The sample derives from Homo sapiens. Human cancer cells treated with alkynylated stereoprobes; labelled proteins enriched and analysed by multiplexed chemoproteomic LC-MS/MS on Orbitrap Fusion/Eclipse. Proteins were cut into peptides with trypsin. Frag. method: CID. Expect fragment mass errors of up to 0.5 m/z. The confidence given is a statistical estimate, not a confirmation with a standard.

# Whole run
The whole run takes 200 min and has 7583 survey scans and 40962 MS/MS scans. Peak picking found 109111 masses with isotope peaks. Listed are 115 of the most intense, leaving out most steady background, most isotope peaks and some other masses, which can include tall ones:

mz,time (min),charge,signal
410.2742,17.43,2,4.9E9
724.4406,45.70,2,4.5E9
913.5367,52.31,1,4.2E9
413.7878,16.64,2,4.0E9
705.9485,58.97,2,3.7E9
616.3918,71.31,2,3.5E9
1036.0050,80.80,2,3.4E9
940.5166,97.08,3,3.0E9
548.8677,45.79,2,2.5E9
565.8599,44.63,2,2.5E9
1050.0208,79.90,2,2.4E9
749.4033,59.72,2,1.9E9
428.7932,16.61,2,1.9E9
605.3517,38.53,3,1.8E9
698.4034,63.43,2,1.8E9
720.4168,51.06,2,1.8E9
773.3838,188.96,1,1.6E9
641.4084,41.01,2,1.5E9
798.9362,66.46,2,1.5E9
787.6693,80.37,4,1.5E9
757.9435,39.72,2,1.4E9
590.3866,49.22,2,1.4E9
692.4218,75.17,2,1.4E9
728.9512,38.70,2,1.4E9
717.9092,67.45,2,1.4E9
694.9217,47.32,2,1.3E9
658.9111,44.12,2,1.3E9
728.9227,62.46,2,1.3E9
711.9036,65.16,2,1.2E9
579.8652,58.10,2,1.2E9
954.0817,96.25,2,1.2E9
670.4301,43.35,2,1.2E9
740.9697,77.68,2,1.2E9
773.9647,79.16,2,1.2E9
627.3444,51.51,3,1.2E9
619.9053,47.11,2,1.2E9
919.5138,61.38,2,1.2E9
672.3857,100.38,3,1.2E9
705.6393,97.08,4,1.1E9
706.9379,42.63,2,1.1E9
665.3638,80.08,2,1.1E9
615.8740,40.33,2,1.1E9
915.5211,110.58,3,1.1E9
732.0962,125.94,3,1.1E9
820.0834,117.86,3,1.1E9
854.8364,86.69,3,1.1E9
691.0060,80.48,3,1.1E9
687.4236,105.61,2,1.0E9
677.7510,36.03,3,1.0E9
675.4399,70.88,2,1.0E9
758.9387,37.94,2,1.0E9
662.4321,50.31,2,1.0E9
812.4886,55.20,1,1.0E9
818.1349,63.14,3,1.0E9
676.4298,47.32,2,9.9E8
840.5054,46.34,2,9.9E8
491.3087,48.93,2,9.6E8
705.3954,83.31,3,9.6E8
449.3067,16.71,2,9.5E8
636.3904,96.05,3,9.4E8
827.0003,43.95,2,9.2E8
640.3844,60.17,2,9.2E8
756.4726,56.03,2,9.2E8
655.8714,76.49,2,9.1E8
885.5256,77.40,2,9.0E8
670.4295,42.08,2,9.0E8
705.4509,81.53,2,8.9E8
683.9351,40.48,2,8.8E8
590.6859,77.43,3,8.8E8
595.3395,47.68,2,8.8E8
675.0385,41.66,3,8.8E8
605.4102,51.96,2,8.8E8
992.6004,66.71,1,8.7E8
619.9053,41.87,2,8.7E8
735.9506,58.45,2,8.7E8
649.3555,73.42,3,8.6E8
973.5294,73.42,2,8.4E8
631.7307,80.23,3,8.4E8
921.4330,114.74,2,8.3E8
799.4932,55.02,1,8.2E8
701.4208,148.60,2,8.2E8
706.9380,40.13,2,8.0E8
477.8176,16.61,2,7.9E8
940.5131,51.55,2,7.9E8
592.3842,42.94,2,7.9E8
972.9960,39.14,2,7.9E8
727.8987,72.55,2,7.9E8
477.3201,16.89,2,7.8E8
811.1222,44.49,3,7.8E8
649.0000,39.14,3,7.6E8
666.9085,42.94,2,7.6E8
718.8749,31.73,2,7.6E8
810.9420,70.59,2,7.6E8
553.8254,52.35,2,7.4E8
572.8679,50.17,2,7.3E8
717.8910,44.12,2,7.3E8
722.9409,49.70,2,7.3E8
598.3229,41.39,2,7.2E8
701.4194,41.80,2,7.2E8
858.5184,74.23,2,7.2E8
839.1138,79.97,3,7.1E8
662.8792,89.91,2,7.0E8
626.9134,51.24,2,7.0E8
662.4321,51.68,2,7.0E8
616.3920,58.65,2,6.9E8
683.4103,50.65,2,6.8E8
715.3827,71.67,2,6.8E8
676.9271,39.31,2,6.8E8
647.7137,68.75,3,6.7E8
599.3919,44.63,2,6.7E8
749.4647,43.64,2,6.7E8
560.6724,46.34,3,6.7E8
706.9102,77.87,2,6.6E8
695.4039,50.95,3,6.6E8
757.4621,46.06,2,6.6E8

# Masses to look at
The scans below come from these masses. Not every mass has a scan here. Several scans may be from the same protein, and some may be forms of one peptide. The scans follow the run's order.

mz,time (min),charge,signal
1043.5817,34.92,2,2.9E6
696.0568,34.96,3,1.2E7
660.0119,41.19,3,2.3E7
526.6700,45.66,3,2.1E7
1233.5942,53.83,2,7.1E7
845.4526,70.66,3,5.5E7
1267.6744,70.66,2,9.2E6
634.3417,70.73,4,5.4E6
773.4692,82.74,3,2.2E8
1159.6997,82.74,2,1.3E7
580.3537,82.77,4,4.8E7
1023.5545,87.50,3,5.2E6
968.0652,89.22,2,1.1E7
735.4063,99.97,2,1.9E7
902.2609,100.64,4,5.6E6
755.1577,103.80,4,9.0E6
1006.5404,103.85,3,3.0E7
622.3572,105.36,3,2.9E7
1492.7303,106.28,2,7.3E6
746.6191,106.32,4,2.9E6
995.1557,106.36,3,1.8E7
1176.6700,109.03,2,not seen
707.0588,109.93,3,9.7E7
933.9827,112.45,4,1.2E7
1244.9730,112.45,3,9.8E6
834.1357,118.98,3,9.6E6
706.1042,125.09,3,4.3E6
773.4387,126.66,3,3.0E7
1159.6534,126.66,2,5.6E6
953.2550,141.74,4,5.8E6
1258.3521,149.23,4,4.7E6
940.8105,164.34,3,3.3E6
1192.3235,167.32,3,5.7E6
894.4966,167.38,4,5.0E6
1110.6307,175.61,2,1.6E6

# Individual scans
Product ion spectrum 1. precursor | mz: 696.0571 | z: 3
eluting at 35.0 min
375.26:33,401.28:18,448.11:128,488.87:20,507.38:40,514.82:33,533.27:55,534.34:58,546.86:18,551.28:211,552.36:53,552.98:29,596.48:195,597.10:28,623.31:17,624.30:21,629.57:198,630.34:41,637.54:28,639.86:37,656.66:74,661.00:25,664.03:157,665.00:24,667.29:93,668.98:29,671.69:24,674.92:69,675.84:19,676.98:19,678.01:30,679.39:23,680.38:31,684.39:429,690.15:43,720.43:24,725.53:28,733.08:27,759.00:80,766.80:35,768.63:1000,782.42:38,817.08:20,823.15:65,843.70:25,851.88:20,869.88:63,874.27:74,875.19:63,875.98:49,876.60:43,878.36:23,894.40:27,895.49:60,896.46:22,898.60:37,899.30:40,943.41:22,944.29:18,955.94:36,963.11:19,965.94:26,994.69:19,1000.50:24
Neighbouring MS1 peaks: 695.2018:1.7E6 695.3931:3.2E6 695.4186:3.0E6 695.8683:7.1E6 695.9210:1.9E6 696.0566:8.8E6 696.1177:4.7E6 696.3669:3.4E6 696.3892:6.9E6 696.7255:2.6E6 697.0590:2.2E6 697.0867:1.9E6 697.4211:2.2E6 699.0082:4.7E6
Ions assigned:
551.28	y5
679.39	y7 +GA
895.49	y9 +SE
596.48	b5++
768.63	b9++
552.36	y5 13C
896.46	y9 13C
Candidates, best first:
1. (tmtpro)-K(tmtpro)VQQVSEGAPYNGT (0.99)
From: TELO2-interacting protein 2 (TTI2, Q6NXR4)

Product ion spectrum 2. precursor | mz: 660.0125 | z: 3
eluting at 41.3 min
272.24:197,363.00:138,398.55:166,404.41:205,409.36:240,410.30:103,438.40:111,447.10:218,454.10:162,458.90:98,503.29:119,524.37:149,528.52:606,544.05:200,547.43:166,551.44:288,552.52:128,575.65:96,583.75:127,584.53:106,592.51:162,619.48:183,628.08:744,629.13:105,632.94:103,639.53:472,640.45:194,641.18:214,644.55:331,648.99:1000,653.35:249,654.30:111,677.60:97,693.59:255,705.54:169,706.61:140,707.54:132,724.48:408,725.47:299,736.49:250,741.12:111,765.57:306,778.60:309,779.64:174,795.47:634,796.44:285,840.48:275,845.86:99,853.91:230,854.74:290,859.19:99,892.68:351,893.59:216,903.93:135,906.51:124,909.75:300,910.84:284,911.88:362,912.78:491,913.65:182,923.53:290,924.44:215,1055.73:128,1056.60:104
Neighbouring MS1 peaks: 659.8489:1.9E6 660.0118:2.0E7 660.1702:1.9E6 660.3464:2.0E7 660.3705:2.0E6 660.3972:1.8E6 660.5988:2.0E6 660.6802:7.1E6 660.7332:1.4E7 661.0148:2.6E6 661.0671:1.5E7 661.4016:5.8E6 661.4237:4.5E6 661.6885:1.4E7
Ions assigned:
272.24	y2 +PR
409.36	y3 +H
524.37	y4 +D
653.35	y5 +E
724.48	y6 +A
795.47	y7 +A
398.55	y7++
923.53	y8 +Q
544.05	y9++ +Y
404.41	b1 +(tmtpro)-V
551.44	b2 +F
778.60	b4 +LN
892.68	b5 +N
1055.73	b6 +Y
528.52	b6++
628.08	b8++ +QA
906.51	y8-NH3
648.99	y11-H2O++
363.00	y6++ or y9+++
552.52	b2 13C
654.30	y5 13C
779.64	b4 13C
796.44	y7 13C
893.59	b5 13C
924.44	y8 13C
1056.60	b6 13C
Candidates, best first:
1. (tmtpro)-VFLNNYQAAEDHPR (0.99)
From: Bcl-2-like protein 11 (BCL2L11, O43521)

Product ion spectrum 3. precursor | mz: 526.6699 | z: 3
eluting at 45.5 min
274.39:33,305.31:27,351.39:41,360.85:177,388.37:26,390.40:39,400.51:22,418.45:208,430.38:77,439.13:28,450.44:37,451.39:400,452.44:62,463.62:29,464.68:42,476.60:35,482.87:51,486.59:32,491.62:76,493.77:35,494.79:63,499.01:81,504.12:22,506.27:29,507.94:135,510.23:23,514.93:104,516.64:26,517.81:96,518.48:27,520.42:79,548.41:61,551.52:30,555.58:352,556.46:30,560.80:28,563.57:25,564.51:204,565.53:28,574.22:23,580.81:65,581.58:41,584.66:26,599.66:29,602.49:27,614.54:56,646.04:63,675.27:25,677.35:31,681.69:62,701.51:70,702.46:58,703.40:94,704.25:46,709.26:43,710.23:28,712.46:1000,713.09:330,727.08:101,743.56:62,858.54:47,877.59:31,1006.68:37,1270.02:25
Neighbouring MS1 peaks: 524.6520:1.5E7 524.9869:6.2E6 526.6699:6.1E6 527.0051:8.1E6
Ions assigned:
360.85	y3++ +K(tmtpro)IR
482.87	y5++ +ED
614.54	b3 +(tmtpro)-LPV
743.56	b4 +E
858.54	b5 +D
646.04	b6++ +K(tmtpro)
703.40	y3-NH3
390.40	a1
418.45	b1 or y4++
704.25	y3-NH3 13C
Candidates, best first:
1. (tmtpro)-LPVEDK(tmtpro)IR (0.99)
From: C-1-tetrahydrofolate synthase, cytoplasmic (MTHFD1, P11586)

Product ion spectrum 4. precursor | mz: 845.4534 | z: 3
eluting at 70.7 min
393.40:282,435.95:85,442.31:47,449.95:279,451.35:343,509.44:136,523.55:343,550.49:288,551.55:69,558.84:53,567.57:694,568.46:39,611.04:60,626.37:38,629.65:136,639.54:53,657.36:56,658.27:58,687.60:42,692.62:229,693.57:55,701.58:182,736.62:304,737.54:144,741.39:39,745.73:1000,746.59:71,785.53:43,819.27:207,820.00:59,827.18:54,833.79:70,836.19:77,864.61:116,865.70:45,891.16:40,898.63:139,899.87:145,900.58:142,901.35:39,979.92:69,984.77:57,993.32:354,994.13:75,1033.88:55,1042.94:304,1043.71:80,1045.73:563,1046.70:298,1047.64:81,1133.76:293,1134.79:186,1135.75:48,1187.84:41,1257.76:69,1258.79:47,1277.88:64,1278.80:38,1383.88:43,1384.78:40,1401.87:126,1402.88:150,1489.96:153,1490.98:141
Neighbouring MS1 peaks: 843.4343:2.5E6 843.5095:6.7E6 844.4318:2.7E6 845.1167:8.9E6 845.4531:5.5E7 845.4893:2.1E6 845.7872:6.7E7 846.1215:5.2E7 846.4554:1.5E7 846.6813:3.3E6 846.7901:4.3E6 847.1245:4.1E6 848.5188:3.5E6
Ions assigned:
451.35	y1 +K(tmtpro)
550.49	y2 +V
736.62	y3 +W
864.61	y4 +Q
1133.76	y7 +PGD
567.57	y7++
611.04	y8++ +S
1277.88	y9 +G
1489.96	y11 +PD
745.73	y11++
819.27	y12++ +F
442.31	b1 +(tmtpro)-H
657.36	b3 +SQ
785.53	b4 +Q
393.40	b4++
898.63	b5 +L
449.95	b5++
1045.73	b6 +F
523.55	b6++
1257.76	b8 +PD
629.65	b8++
1401.87	b10 +GS
701.58	b10++
836.19	b13++ +PGD
899.87	b14++ +Q
993.32	b15++ +W
1042.94	b16++ +V
1383.88	b10-H2O
692.62	b10-H2O++
827.18	b13-H2O++
891.16	b14-H2O++
551.55	y2 13C
737.54	y3 13C
865.70	y4 13C
1046.70	b6 13C
1134.79	y7 13C
1258.79	b8 13C
1278.80	y9 13C
1490.98	y11 13C
Candidates, best first:
1. (tmtpro)-HSQQLFPDGSPGDQWVK(tmtpro) (0.99)
From: m7GpppN-mRNA hydrolase (DCP2, Q8IU60)

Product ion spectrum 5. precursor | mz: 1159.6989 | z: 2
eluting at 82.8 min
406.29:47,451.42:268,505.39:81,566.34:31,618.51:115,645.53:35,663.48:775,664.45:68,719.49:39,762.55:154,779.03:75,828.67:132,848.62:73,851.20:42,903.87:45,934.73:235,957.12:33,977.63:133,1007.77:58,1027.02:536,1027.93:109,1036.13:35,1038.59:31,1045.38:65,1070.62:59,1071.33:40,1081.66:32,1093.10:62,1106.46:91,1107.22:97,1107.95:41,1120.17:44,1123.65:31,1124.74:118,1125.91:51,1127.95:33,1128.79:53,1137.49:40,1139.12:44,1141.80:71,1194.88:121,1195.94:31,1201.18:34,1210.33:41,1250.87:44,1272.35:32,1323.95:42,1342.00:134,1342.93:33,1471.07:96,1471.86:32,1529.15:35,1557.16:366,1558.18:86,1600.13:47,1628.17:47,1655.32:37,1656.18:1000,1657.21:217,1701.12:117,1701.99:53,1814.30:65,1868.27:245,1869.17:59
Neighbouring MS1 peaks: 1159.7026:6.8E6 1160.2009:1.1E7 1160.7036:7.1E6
Ions assigned:
451.42	y1 +K(tmtpro)
566.34	y2 +D
663.48	y3 +P
762.55	y4 +V
1194.88	y5 +K(tmtpro)
1342.00	y6 +F
1471.07	y7 +E
1600.13	y8 +E
1701.12	y9 +T
851.20	y9++
1814.30	y10 +I
957.12	y11++ +V
406.29	b1 +(tmtpro)-T
505.39	b2 +V
618.51	b3 +I
719.49	b4 +T
848.62	b5 +E
977.63	b6 +E
1124.74	b7 +F
1557.16	b8 +K(tmtpro)
779.03	b8++
1656.18	b9 +V
828.67	b9++
1868.27	b11 +PD
934.73	b11++
645.53	y3-H2O
1323.95	y6-H2O
1628.17	a9
664.45	y3 13C
1125.91	b7 13C
1195.94	y5 13C
1342.93	y6 13C
1558.18	b8 13C
1657.21	b9 13C
1701.99	y9 13C
1869.17	b11 13C
Candidates, best first:
1. (tmtpro)-TVITEEFK(tmtpro)VPDK(tmtpro) (0.99)
From: Far upstream element-binding protein 3 (FUBP3, Q96I24)

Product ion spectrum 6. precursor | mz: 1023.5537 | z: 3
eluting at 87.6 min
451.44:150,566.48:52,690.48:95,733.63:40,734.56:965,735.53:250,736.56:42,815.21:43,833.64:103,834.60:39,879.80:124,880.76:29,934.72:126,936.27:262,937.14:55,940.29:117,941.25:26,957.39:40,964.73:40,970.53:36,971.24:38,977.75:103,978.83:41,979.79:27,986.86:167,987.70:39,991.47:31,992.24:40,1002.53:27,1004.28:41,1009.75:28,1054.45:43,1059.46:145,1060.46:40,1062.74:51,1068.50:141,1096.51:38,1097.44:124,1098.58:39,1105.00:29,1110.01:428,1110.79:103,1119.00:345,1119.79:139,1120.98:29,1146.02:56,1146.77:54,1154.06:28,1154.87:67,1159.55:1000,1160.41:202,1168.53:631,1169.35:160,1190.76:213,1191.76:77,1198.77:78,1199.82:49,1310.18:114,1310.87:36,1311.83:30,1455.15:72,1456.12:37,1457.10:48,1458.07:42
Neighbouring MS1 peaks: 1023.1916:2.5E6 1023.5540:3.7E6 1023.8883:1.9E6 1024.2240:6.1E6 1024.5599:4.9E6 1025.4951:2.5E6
Ions assigned:
451.44	y1 +K(tmtpro)
566.48	y2 +D
734.56	y4 +PA
833.64	y5 +V
934.72	y6 +T
1198.77	y8 +TY
940.29	y15++
1004.28	y17++ +GA
1097.44	y19++ +SV
690.48	b4
1062.74	b7 +WSV
1190.76	b9 +GA
815.21	b14++
879.80	b15++ +E
936.27	b16++ +I
986.86	b17++ +T
1068.50	b18++ +Y
1119.00	b19++ +T
1168.53	b20++ +V
977.75	b17-H2O++
1059.46	b18-H2O++ or b18-NH3++
735.53	y4 13C
1191.76	b9 13C
1199.82	y8 13C
Candidates, best first:
1. (tmtpro)-GRGDWSVGAPGGVQEITYTVPADK(tmtpro) (0.99)
From: Far upstream element-binding protein 3 (FUBP3, Q96I24)

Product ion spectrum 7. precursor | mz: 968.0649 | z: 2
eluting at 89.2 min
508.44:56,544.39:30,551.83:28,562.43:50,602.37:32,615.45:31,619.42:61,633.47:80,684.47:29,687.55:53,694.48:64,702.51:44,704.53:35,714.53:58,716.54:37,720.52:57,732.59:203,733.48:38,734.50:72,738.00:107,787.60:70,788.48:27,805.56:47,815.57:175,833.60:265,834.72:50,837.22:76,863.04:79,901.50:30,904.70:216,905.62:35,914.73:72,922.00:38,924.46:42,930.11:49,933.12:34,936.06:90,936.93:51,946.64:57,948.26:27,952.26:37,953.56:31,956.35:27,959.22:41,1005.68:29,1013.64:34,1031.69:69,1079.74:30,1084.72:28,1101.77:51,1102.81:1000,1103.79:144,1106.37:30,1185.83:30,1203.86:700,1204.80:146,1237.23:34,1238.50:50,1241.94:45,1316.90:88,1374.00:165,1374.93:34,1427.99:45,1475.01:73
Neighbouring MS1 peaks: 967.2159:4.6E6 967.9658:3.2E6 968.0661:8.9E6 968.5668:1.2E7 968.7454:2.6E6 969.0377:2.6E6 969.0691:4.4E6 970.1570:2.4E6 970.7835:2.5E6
Ions assigned:
508.44	y2 +GK(tmtpro)
694.48	y4 +GE
904.70	y6 +PL
1005.68	y7 +T
1102.81	y8 +P
1203.86	y9 +T
1316.90	y10 +I
1374.00	y11 +G
687.55	y11++
1475.01	y12 +T
738.00	y12++
787.60	y13++ +V
837.22	y14++ +V
562.43	b5
732.59	b7 +GI
833.60	b8 +T
1031.69	b10 +PT
1241.94	b12 +PL
1427.99	b14 +GE
1084.72	y8-H2O
1185.83	y9-H2O
544.39	b5-H2O
714.53	b7-H2O
815.57	b8-H2O
1013.64	b10-H2O
704.53	a7
959.22	parent-H2O++
733.48	b7 13C
834.72	b8 13C
905.62	y6 13C
1103.79	y8 13C
1204.80	y9 13C
1374.93	y11 13C
Candidates, best first:
1. YVVVTGITPTPLGEGK(tmtpro) (0.99)
From: C-1-tetrahydrofolate synthase, cytoplasmic (MTHFD1, P11586)

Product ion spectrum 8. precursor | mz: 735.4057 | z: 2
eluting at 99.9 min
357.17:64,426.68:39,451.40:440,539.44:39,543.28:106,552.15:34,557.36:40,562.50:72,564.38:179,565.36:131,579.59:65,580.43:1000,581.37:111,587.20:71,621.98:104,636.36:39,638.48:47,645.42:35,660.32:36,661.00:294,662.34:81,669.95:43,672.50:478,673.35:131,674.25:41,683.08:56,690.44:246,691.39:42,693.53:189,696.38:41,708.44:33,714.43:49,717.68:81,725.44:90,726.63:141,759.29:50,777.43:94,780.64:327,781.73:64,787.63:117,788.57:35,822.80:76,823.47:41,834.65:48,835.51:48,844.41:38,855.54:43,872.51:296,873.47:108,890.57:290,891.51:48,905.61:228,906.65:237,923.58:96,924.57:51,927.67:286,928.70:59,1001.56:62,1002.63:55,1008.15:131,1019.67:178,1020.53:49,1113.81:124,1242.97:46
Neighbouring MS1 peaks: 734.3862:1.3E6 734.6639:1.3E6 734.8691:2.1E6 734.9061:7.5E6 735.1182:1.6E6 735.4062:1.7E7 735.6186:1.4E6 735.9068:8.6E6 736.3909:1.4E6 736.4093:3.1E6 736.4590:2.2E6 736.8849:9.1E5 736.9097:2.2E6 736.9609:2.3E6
Ions assigned:
451.40	y1 +K(tmtpro)
580.43	y2 +E
693.53	y3 +I
780.64	y4 +S
927.67	y5 +F
1113.81	y6 +W
621.98	y7++ +E
357.17	b3 +NIE
543.28	b4 +W
690.44	b5 +F
777.43	b6 +S
890.57	b7 +I
1019.67	b8 +E
562.50	y2-H2O
672.50	b5-H2O
872.51	b7-H2O
1001.56	b8-H2O
726.63	parent-H2O++
581.37	y2 13C
673.35	b5-H2O 13C
691.39	b5 13C
781.73	y4 13C
891.51	b7 13C
928.70	y5 13C
1020.53	b8 13C
Candidates, best first:
1. NIEWFSIEK(tmtpro) (0.99)
From: m7GpppN-mRNA hydrolase (DCP2, Q8IU60)

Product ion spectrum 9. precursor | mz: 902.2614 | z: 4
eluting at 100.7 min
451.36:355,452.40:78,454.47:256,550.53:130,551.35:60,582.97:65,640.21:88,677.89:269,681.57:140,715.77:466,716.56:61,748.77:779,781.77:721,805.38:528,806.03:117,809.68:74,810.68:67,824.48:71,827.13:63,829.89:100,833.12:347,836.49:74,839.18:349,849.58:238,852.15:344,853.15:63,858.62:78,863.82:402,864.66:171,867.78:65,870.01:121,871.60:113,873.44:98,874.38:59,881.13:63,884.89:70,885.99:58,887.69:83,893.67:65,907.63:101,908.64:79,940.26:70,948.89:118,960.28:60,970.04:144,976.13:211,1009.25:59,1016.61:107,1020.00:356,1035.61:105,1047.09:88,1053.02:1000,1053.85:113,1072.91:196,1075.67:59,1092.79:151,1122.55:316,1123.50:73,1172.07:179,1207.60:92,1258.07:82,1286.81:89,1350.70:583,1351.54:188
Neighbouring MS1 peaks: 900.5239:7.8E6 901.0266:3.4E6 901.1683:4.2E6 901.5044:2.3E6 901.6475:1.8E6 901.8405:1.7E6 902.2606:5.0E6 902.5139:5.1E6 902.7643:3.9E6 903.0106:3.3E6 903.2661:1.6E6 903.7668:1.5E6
Ions assigned:
451.36	y1 +K(tmtpro)
550.53	y2 +V
681.57	y3 +M
907.63	y5 +PE
454.47	y5++
1035.61	y6 +Q
1092.79	y7 +G
640.21	b12+++
677.89	b13+++ +I
1072.91	b14++ +L
715.77	b14+++
1122.55	b15++ +V
748.77	b15+++
1172.07	b16++ +V
781.77	b16+++
1207.60	b17++ +A
805.38	b17+++
1258.07	b18++ +T
839.18	b18+++
1350.70	b20++ +GQ
976.13	b22+++ +PE
1020.00	b23+++ +M
1053.02	b24+++ +V
1075.67	y7-NH3
824.48	b5-H2O
452.40	y1 13C
551.35	y2 13C
Candidates, best first:
1. (tmtpro)-TAHLDEEVNK(tmtpro)GDILVVATGQPEMVK(tmtpro) (0.99)
From: C-1-tetrahydrofolate synthase, cytoplasmic (MTHFD1, P11586)

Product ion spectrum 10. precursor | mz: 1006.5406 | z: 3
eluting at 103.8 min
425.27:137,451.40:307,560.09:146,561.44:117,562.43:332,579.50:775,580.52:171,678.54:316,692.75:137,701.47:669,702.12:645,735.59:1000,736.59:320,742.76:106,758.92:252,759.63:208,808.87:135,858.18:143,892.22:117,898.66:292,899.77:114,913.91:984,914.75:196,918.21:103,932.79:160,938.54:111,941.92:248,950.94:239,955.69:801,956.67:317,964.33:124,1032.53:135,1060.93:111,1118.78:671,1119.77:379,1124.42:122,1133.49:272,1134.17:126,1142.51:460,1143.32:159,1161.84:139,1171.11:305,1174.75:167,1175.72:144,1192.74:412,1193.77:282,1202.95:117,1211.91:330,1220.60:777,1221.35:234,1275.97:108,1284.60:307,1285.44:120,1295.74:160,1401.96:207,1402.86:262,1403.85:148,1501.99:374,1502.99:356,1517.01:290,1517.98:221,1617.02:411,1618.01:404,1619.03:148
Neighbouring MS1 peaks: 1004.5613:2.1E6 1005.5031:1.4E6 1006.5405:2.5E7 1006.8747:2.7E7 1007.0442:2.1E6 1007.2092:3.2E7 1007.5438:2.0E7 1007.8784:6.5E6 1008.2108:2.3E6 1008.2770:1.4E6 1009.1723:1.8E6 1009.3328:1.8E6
Ions assigned:
451.40	y1 +K(tmtpro)
579.50	y2 +Q
678.54	y3 +V
735.59	y4 +G
898.66	y5 +Y
955.69	y6 +G
1118.78	y7 +Y
560.09	y7++
1401.96	y10 +PSV
1517.01	y11 +D
913.91	y14++ +PLV
964.33	y15++ +T
1192.74	b11
1402.86	b13 +PL
702.12	b13++
1501.99	b14 +V
1617.02	b15 +D
950.94	b18++ +PSV
1060.93	b20++ +YG
1142.51	b21++ +Y
1220.60	b23++ +GV
1284.60	b24++ +Q
561.44	y2-H2O
1174.75	b11-H2O
742.76	b14-H2O++
892.22	b17-H2O++
1161.84	b22-H2O++
808.87	y12++ or b15++
580.52	y2 13C
736.59	y4 13C
899.77	y5 13C
956.67	y6 13C
1119.77	y7 13C
1193.77	b11 13C
1403.85	b13 13C
1502.99	b14 13C
1517.98	y11 13C
1618.01	b15 13C
Candidates, best first:
1. IDSIPHLNNSTPLVDPSVYGYGVQK(tmtpro) (0.99)
From: Far upstream element-binding protein 3 (FUBP3, Q96I24)

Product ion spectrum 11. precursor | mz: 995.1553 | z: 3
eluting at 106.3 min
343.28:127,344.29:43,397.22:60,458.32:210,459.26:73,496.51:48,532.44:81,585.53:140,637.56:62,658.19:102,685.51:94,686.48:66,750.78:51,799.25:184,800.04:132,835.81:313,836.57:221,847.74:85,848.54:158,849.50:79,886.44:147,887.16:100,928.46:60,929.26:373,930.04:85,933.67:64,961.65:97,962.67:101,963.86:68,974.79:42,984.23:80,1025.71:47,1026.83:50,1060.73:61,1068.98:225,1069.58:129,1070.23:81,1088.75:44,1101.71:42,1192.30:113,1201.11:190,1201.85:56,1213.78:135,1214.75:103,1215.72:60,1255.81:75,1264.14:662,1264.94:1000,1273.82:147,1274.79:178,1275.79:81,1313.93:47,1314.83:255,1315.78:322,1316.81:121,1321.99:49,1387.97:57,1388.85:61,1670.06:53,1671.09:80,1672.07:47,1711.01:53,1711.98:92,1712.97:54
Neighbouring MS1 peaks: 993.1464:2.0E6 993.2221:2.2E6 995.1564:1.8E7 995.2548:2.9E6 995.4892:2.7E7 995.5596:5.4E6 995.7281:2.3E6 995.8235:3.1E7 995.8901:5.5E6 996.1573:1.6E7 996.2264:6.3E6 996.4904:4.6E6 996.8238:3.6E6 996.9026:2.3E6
Ions assigned:
343.28	y3 +PAR
458.32	y4 +D
685.51	y6 +NI
848.54	y7 +Y
961.65	y8 +I
1273.82	y11 +PSQ
637.56	y11++
1387.97	y12 +N
1670.06	y15 +PNA
835.81	y15++
886.44	y16++ +T
1088.75	y20++
532.44	b3 +(tmtpro)-GAV
1025.71	b7
1213.78	b9 +GM
1314.83	b10 +T
658.19	b10++
799.25	b13++ +PNA
1711.01	b14 +N
1068.98	b18++
1255.81	y11-H2O
459.26	y4 13C
849.50	y7 13C
1214.75	b9 13C
1388.85	y12 13C
Candidates, best first:
1. (tmtpro)-GAVFEGC(cam)GMTPNANPSQIYNIDPAR (0.99)
From: Serine--tRNA ligase, mitochondrial (SARS2, Q9NP81)

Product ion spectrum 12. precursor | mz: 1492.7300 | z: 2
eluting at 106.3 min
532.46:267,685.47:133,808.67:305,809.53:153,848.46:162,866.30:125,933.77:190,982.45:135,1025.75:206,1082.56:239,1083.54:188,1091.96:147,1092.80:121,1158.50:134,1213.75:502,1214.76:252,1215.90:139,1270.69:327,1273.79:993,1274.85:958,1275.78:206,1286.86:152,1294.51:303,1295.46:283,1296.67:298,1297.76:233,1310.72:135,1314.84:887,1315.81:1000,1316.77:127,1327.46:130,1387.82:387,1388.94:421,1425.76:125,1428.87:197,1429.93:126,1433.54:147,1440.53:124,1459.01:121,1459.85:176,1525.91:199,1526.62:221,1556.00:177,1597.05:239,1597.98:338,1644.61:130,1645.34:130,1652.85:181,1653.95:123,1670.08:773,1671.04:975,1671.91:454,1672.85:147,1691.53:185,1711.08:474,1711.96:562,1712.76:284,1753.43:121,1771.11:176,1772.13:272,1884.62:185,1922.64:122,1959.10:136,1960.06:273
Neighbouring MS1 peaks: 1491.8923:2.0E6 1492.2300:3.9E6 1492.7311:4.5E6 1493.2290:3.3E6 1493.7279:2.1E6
Ions assigned:
685.47	y6
848.46	y7 +Y
1273.79	y11
1387.82	y12 +N
1459.01	y13 +A
1670.08	y15 +PN
1771.11	y16 +T
1959.10	y18 +GM
532.46	b3 +(tmtpro)-GAV
808.67	b5 +FE
1025.75	b7 +GC(cam)
1082.56	b8 +G
1213.75	b9 +M
1314.84	b10 +T
1525.91	b12 +PN
1597.05	b13 +A
1711.08	b14 +N
1556.00	y14-NH3
1296.67	b10-H2O
1286.86	a10
809.53	b5 13C
1083.54	b8 13C
1214.76	b9 13C
1274.85	y11 13C
1297.76	b10-H2O 13C
1388.94	y12 13C
1671.04	y15 13C
1711.96	b14 13C
Candidates, best first:
1. (tmtpro)-GAVFEGC(cam)GMTPNANPSQIYNIDPAR as its M+1 isotope (0.95)
From: Serine--tRNA ligase, mitochondrial (SARS2, Q9NP81)

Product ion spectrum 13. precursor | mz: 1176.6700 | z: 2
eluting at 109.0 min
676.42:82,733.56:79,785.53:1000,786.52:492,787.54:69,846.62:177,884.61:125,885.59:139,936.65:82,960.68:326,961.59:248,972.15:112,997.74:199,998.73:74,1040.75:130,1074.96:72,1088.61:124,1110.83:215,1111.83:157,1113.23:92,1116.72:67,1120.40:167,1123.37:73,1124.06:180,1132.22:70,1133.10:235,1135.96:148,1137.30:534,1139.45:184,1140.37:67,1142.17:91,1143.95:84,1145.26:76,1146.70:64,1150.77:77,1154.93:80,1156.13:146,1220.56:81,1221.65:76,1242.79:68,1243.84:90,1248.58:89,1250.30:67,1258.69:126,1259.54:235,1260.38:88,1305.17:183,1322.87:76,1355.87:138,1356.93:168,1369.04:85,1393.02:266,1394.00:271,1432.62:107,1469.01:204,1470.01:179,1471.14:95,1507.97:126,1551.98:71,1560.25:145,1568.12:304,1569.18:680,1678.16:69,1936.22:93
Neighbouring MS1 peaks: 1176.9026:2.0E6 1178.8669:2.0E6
Ions assigned: nothing assigned
Candidates, best first: not identified

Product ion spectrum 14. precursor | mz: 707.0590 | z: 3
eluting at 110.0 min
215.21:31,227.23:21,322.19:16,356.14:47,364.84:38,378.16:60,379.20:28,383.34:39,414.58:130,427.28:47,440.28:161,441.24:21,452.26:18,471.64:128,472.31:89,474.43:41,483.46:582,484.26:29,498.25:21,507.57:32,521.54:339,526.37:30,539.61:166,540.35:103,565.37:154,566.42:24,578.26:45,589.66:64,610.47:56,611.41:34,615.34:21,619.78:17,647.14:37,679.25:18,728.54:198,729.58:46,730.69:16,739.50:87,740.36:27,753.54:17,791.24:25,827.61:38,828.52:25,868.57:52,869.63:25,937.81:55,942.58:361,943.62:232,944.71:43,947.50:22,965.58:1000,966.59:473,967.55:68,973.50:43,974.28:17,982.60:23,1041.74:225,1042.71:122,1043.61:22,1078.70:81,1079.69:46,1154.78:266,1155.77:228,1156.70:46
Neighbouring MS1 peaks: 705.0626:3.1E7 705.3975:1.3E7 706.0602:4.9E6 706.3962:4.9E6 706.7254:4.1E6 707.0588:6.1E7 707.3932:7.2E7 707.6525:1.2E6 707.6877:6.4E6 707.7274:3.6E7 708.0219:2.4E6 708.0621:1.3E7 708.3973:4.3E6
Ions assigned:
383.34	y3 +HAR
440.28	y4 +G
610.47	y6 +AV
739.50	y7 +E
868.57	y8 +E
965.58	y9 +P
483.46	y9++
1078.70	y10 +L
589.66	y11++ +V
647.14	y12++ +D
565.37	b2 +(tmtpro)-FI
728.54	b3 +Y
827.61	b4 +V
414.58	b4++
942.58	b5 +D
1041.74	b6 +V
521.54	b6++
1154.78	b7 +L
791.24	b11++
937.81	b14++ +VGH
441.24	y4 13C
566.42	b2 13C
729.58	b3 13C
740.36	y7 13C
828.52	b4 13C
869.63	y8 13C
943.62	b5 13C
966.59	y9 13C
1042.71	b6 13C
1079.69	y10 13C
1155.77	b7 13C
Candidates, best first:
1. (tmtpro)-FIYVDVLPEEAVGHAR (0.99)
From: SAM and SH3 domain-containing protein 3 (SASH3, O75995)

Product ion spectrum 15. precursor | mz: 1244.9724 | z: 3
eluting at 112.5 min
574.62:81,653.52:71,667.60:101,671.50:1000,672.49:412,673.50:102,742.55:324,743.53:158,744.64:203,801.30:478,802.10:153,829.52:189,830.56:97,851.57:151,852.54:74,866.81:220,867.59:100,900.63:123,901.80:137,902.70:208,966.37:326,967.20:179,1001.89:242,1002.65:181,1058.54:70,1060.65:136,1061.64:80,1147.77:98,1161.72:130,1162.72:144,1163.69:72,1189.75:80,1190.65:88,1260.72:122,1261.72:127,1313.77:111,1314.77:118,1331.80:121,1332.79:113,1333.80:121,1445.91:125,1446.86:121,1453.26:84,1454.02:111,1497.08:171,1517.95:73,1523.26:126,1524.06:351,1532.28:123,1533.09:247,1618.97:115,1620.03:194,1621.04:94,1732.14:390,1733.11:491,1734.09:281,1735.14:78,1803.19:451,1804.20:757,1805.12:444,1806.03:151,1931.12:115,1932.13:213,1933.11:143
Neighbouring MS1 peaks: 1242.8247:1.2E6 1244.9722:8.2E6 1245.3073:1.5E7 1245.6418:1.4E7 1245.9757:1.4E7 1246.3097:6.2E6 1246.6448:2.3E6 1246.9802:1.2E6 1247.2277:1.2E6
Ions assigned:
671.50	y6
742.55	y7 +A
829.52	y8 +S
900.63	y9 +A
1060.65	y10 +C(cam)
1161.72	y11 +T
1331.80	y13 +GL
1445.91	y15 +GG
1931.12	y20
966.37	y20++
1001.89	y21++ +A
851.57	b5
1147.77	b8 +PQA
1333.80	b10 +GE
667.60	b10++
1618.97	b13 +ATL
1732.14	b14 +L
866.81	b14++
1803.19	b15 +A
653.52	y6-H2O
1313.77	y13-H2O
1314.77	y13-NH3
574.62	b8++ or y5
672.49	y6 13C
743.53	y7 13C
830.56	y8 13C
852.54	b5 13C
1061.64	y10 13C
1332.79	y13 13C
1446.86	y15 13C
1733.11	b14 13C
Candidates, best first:
1. (tmtpro)-VLSSC(cam)PQAGEATLLAPSTEAGGGLTC(cam)ASAPQGTLR (0.90)
From: DNA-directed RNA polymerase I subunit RPA34 (POLR1G, O15446)

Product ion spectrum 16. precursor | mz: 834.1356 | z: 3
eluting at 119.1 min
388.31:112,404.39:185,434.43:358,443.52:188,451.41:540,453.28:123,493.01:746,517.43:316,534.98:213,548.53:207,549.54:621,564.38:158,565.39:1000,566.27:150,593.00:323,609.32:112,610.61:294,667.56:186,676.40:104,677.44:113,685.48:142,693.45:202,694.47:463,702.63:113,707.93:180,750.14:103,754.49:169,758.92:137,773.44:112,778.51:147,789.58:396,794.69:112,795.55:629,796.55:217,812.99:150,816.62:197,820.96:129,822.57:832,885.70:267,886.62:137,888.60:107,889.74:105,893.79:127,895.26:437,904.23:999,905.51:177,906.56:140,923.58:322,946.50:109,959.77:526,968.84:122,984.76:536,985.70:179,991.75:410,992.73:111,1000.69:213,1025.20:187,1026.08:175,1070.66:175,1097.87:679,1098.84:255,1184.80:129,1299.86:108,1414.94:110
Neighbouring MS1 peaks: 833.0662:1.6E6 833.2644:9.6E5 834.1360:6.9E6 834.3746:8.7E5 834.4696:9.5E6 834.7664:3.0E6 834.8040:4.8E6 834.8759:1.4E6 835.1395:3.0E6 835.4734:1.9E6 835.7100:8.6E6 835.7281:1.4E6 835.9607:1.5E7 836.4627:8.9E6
Ions assigned:
451.41	y1 +K(tmtpro)
565.39	y2 +N
694.47	y3 +E
795.55	y4 +T
923.58	y5 +Q
702.63	y9++
758.92	y10++ +I
404.39	b1 +(tmtpro)-V
517.43	b2 +L
685.48	b4 +PA
885.70	b6 +SL
984.76	b7 +V
493.01	b7++
1097.87	b8 +I
549.54	b8++
1184.80	b9 +S
593.00	b9++
1299.86	b10 +D
1414.94	b11 +D
707.93	b11++
789.58	b12++ +Y
904.23	b14++ +QT
968.84	b15++ +E
677.44	y3-NH3
778.51	y4-NH3
693.45	y9-H2O++
750.14	y10-H2O++
667.56	b4-H2O
754.49	b5-H2O
895.26	b14-H2O++
959.77	b15-H2O++
566.27	y2 13C
796.55	y4 13C
886.62	b6 13C
985.70	b7 13C
1098.84	b8 13C
Candidates, best first:
1. (tmtpro)-VLPASLVISDDYQTENK(tmtpro) (0.99)
From: TELO2-interacting protein 2 (TTI2, Q6NXR4)

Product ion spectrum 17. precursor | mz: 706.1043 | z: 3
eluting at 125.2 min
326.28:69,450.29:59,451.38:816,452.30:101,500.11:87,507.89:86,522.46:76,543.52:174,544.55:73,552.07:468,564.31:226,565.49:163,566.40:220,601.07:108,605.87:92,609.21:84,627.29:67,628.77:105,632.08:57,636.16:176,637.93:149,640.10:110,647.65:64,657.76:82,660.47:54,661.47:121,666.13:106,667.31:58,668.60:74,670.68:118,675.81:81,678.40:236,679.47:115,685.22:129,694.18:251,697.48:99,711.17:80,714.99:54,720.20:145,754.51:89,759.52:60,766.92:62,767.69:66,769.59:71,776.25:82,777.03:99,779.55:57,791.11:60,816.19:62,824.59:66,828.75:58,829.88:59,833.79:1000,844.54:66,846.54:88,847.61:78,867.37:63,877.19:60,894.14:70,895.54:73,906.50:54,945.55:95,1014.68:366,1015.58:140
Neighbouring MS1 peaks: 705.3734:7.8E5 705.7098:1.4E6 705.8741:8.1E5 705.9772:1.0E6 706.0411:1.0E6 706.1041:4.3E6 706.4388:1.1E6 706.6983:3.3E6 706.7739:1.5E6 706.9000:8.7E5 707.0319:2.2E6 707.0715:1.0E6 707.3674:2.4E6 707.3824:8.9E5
Ions assigned:
451.38	y1 +K(tmtpro)
564.31	y2 +L
678.40	y3 +N
906.50	y5 +EV
552.07	y7++ +PV
636.16	y9++ +PA
846.54	b5
1014.68	b7 +PA
507.89	b7++
605.87	b9++ +PV
720.20	b11++ +EV
777.03	b12++ +N
833.79	b13++ +L
660.47	y3-H2O
661.47	b10-H2O++ or y3-NH3
670.68	b10++ or y10-H2O++
452.30	y1 13C
1015.58	b7 13C
Candidates, best first:
1. (tmtpro)-LVLESPAPVEVNLK(tmtpro) (0.99)
From: E3 ubiquitin-protein ligase TRAIP (TRAIP, Q9BWF2)

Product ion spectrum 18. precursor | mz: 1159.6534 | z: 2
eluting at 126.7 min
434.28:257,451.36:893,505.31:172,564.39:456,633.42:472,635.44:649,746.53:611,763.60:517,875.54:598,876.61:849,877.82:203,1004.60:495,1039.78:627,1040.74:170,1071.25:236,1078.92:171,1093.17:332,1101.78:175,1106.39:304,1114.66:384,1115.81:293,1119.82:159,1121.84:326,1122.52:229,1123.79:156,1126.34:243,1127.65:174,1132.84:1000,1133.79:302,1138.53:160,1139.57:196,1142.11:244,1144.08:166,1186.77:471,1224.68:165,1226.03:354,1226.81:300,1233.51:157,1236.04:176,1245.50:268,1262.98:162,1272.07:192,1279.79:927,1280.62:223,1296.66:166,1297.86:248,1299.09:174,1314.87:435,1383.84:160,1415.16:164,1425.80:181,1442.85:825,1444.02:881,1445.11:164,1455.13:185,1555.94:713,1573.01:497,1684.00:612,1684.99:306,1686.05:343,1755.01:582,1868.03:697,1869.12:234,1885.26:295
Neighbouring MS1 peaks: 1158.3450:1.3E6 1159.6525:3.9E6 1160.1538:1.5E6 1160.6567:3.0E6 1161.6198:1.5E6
Ions assigned:
451.36	y1 +K(tmtpro)
564.39	y2 +L
635.44	y3 +A
763.60	y4 +Q
876.61	y5 +L
1039.78	y6 +Y
1186.77	y7 +F
1314.87	y8 +Q
1444.02	y9 +E
1573.01	y10 +E
1686.05	y11 +L
1885.26	y13 +AQ
434.28	b1 +(tmtpro)-E
505.31	b2 +A
633.42	b3 +Q
746.53	b4 +L
875.54	b5 +E
1004.60	b6 +E
1279.79	b8 +QF
1442.85	b9 +Y
1555.94	b10 +L
1684.00	b11 +Q
1755.01	b12 +A
1868.03	b13 +L
1297.86	y8-NH3
1114.66	b7-H2O
1425.80	b9-NH3
1040.74	y6 13C
1115.81	b7-H2O 13C
1280.62	b8 13C
1445.11	y9 13C
1684.99	b11 13C
1869.12	b13 13C
Candidates, best first:
1. (tmtpro)-EAQLEEQFYLQALK(tmtpro) (0.99)
From: Serine--tRNA ligase, mitochondrial (SARS2, Q9NP81)

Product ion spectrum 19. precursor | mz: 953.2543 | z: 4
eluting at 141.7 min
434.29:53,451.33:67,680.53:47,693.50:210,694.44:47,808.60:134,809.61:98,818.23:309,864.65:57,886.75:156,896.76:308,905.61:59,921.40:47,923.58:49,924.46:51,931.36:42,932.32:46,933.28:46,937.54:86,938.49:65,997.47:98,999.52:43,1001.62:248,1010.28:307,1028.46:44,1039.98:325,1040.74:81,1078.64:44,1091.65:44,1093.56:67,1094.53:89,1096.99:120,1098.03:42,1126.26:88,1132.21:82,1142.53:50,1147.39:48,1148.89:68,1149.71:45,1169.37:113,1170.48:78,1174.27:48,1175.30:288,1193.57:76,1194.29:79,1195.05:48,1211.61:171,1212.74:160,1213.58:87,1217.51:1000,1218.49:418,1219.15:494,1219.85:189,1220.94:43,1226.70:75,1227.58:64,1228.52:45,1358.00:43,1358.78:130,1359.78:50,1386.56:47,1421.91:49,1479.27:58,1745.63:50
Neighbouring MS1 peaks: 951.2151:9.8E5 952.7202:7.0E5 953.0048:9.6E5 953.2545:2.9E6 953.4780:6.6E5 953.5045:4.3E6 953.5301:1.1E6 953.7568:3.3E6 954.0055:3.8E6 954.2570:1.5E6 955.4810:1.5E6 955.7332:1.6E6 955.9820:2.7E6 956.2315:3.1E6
Ions assigned:
693.50	y5
808.60	y6 +D
923.58	y7 +D
896.76	y11++
818.23	y14+++ +IK(tmtpro)D
1358.00	y16++ +FD
1386.56	y17++ +G
434.29	b1 +(tmtpro)-E
680.53	b3 +VF
1358.78	b9
1010.28	b12++ +IK(tmtpro)D
1091.65	b13++ +Y
1039.98	b18+++
1094.53	b19+++ +Y
1132.21	b20+++ +I
1175.30	b21+++ +E
1078.64	b7-H2O
1219.15	b15-H2O++
1169.37	b21-H2O+++ or b21-NH3+++
694.44	y5 13C
1359.78	b9 13C
Candidates, best first:
1. (tmtpro)-EVFEETGFDIK(tmtpro)DYIC(cam)K(tmtpro)DDYIELR (0.99)
From: m7GpppN-mRNA hydrolase (DCP2, Q8IU60)

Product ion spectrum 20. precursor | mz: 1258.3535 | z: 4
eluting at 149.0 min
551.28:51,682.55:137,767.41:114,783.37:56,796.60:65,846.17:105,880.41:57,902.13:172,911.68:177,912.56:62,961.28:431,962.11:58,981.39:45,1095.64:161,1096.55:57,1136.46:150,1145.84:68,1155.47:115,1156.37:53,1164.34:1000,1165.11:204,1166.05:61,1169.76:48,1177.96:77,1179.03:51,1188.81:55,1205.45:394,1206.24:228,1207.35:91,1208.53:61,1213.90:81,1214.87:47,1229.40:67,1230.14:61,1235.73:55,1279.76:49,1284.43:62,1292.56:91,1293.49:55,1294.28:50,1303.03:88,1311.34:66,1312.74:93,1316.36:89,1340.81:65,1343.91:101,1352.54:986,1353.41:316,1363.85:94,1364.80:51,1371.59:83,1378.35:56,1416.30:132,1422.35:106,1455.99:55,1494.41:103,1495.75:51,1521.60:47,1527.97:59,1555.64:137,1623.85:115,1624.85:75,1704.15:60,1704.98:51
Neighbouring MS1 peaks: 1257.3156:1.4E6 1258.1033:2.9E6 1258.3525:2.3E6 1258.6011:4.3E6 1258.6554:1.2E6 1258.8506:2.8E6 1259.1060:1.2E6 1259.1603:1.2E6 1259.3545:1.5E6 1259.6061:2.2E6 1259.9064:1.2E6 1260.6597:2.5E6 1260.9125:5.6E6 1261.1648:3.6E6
Ions assigned: nothing assigned
Candidates, best first: not identified

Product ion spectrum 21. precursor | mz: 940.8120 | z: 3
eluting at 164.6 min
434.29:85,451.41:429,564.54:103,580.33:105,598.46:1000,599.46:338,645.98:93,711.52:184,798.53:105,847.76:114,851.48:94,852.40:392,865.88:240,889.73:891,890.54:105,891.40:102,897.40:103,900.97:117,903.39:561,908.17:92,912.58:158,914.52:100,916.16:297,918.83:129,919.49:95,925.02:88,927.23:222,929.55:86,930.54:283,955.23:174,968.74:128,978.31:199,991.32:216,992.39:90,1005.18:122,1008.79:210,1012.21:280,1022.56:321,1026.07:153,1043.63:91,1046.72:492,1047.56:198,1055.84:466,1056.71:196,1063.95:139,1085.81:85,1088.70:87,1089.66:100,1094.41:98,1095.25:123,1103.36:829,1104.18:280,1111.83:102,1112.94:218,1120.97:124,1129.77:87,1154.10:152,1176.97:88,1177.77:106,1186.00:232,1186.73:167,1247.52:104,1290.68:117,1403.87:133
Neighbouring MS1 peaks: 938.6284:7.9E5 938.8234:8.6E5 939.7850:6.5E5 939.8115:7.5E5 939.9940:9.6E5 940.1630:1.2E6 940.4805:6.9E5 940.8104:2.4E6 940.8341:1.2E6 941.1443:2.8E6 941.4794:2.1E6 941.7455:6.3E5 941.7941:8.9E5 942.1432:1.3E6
Ions assigned:
451.41	y1 +K(tmtpro)
598.46	y2 +F
711.52	y3 +I
798.53	y4 +S
912.58	y5 +N
1043.63	y6 +M
434.29	b1 +(tmtpro)-E
1290.68	b8
1403.87	b9 +I
889.73	b12++ +ENM
955.23	b13++ +M
1012.21	b14++ +N
1055.84	b15++ +S
1103.36	b16-H2O++
1046.72	b6 or b15-H2O++
599.46	y2 13C
Candidates, best first:
1. (tmtpro)-ELQENQDEIENMMNSIFK(tmtpro) (0.99)
From: Cohesin subunit SA-1 (STAG1, Q8WVM7)

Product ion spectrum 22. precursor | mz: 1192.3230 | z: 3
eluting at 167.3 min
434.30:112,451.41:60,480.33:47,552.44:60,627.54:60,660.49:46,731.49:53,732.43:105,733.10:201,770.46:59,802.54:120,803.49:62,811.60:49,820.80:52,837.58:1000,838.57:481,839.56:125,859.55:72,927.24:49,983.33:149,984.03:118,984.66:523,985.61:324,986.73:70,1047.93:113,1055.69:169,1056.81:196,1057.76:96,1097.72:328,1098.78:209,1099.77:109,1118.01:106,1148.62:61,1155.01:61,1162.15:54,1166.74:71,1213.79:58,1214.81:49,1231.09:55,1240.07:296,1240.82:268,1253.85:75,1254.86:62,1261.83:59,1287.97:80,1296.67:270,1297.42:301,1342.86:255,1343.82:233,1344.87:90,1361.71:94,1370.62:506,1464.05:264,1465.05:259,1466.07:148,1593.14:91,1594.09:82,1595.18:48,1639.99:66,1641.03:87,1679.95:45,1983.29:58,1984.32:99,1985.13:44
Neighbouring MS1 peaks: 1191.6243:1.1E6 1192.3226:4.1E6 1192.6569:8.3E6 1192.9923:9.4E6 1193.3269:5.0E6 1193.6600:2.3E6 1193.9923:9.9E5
Ions assigned:
451.41	y1 +K(tmtpro)
552.44	y2 +T
837.58	y5 +PST
984.66	y6 +F
1097.72	y7 +L
1253.85	y9 +GV
627.54	y9++
1464.05	y11 +PL
732.43	y11++
1593.14	y12 +E
434.30	b1 +(tmtpro)-E
660.49	b3 +PE
731.49	b4 +A
802.54	b5 +A
859.55	b6 +G
1055.69	b8 +PV
1213.79	b10 +GT
1342.86	b11 +E
1639.99	b14 +PTV
820.80	b14++
1983.29	b17 +ETL
1056.81	b18++ +E
1240.07	b22++
1296.67	b23++ +L
811.60	b14-H2O++
983.33	b17-H2O++
803.49	b5 13C
838.57	y5 13C
985.61	y6 13C
1098.78	y7 13C
1214.81	b10 13C
1254.86	y9 13C
1343.82	b11 13C
1465.05	y11 13C
1594.09	y12 13C
Candidates, best first:
1. (tmtpro)-EPEAAGPVGTEPTVETLEPLGVLFPSTTK(tmtpro) (0.99)
From: DNA-directed RNA polymerase I subunit RPA34 (POLR1G, O15446)

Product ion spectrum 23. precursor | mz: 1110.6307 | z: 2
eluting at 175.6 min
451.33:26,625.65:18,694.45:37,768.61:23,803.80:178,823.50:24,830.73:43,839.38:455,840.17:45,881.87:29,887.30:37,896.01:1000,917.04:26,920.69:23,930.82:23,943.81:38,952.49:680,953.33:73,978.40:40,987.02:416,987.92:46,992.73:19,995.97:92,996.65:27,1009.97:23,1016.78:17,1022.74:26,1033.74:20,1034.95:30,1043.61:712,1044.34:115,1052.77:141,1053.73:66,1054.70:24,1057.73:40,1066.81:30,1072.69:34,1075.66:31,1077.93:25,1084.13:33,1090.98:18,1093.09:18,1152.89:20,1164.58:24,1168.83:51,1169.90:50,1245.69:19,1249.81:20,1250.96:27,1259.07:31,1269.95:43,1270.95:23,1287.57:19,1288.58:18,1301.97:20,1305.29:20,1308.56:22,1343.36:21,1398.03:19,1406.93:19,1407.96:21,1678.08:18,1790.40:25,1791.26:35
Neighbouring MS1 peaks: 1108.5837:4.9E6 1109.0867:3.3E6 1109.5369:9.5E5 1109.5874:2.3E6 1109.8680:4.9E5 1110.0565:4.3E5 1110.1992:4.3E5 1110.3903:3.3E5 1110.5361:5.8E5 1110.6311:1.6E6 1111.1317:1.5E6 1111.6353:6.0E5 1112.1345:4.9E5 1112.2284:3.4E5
Ions assigned:
1168.83	y11
1269.95	y12 +T
694.45	b3 +(tmtpro)-YLL
823.50	b4 +E
1052.77	b6 +QT
1406.93	b9 +PEQ
1270.95	y12 13C
Candidates, best first:
1. (tmtpro)-YLLEQTPEQQAAILSLV (0.90)
From: Interferon regulatory factor 9 (IRF9, Q00978)

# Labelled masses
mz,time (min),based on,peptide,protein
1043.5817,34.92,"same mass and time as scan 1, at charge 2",(tmtpro)-K(tmtpro)VQQVSEGAPYNGT,TTI2
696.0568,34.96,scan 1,(tmtpro)-K(tmtpro)VQQVSEGAPYNGT,TTI2
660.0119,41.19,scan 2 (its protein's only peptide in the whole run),(tmtpro)-VFLNNYQAAEDHPR,BCL2L11 (rests on one peptide)
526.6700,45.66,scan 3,(tmtpro)-LPVEDK(tmtpro)IR,MTHFD1
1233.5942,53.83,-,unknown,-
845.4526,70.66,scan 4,(tmtpro)-HSQQLFPDGSPGDQWVK(tmtpro),DCP2
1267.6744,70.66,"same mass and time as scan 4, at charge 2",(tmtpro)-HSQQLFPDGSPGDQWVK(tmtpro),DCP2
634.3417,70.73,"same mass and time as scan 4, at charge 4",(tmtpro)-HSQQLFPDGSPGDQWVK(tmtpro),DCP2
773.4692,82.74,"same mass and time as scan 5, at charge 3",(tmtpro)-TVITEEFK(tmtpro)VPDK(tmtpro),FUBP3
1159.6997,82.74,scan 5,(tmtpro)-TVITEEFK(tmtpro)VPDK(tmtpro),FUBP3
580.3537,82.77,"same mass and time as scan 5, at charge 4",(tmtpro)-TVITEEFK(tmtpro)VPDK(tmtpro),FUBP3
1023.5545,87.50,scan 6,(tmtpro)-GRGDWSVGAPGGVQEITYTVPADK(tmtpro),FUBP3
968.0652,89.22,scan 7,YVVVTGITPTPLGEGK(tmtpro),MTHFD1
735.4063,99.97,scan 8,NIEWFSIEK(tmtpro),DCP2
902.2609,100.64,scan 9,(tmtpro)-TAHLDEEVNK(tmtpro)GDILVVATGQPEMVK(tmtpro),MTHFD1
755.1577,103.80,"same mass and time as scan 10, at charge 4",IDSIPHLNNSTPLVDPSVYGYGVQK(tmtpro),FUBP3
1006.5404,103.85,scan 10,IDSIPHLNNSTPLVDPSVYGYGVQK(tmtpro),FUBP3
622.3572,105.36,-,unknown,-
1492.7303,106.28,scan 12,(tmtpro)-GAVFEGC(cam)GMTPNANPSQIYNIDPAR as its M+1 isotope,SARS2
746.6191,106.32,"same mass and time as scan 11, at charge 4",(tmtpro)-GAVFEGC(cam)GMTPNANPSQIYNIDPAR,SARS2
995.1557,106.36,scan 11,(tmtpro)-GAVFEGC(cam)GMTPNANPSQIYNIDPAR,SARS2
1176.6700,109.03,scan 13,unknown,-
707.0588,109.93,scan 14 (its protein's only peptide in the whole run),(tmtpro)-FIYVDVLPEEAVGHAR,SASH3 (rests on one peptide)
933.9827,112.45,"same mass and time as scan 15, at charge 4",(tmtpro)-VLSSC(cam)PQAGEATLLAPSTEAGGGLTC(cam)ASAPQGTLR,POLR1G
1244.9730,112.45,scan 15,(tmtpro)-VLSSC(cam)PQAGEATLLAPSTEAGGGLTC(cam)ASAPQGTLR,POLR1G
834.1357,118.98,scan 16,(tmtpro)-VLPASLVISDDYQTENK(tmtpro),TTI2
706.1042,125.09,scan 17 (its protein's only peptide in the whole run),(tmtpro)-LVLESPAPVEVNLK(tmtpro),TRAIP (rests on one peptide)
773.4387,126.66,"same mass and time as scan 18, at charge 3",(tmtpro)-EAQLEEQFYLQALK(tmtpro),SARS2
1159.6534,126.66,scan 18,(tmtpro)-EAQLEEQFYLQALK(tmtpro),SARS2
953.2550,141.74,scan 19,(tmtpro)-EVFEETGFDIK(tmtpro)DYIC(cam)K(tmtpro)DDYIELR,DCP2
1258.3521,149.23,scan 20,unknown,-
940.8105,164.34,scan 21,(tmtpro)-ELQENQDEIENMMNSIFK(tmtpro),STAG1
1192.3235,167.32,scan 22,(tmtpro)-EPEAAGPVGTEPTVETLEPLGVLFPSTTK(tmtpro),POLR1G
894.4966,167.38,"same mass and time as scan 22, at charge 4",(tmtpro)-EPEAAGPVGTEPTVETLEPLGVLFPSTTK(tmtpro),POLR1G
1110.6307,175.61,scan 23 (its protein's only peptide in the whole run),(tmtpro)-YLLEQTPEQQAAILSLV,IRF9 (rests on one peptide)

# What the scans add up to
- Scans 1 and 16: 2 peptides of TELO2-interacting protein 2 (TTI2, Q6NXR4). These scans cover residues 248-264 and 495-508 of its 508 residues.
- Scans 3, 7 and 9: 3 peptides of C-1-tetrahydrofolate synthase, cytoplasmic (MTHFD1, P11586). These scans cover residues 199-223, 371-386 and 820-827 of its 935 residues.
- Scans 4, 8 and 19: 3 peptides of m7GpppN-mRNA hydrolase (DCP2, Q8IU60). These scans cover residues 144-166, 196-204 and 275-291 of its 420 residues.
- Scans 5, 6 and 10: 3 peptides of Far upstream element-binding protein 3 (FUBP3, Q96I24). These scans cover residues 33-57, 76-87 and 342-365 of its 572 residues.
- Scans 11, 12 and 18: 2 peptides of Serine--tRNA ligase, mitochondrial (SARS2, Q9NP81). These scans cover residues 156-169 and 266-290 of its 518 residues.
- Scans 15 and 22: 2 peptides of DNA-directed RNA polymerase I subunit RPA34 (POLR1G, O15446). These scans cover residues 82-116 and 223-251 of its 510 residues.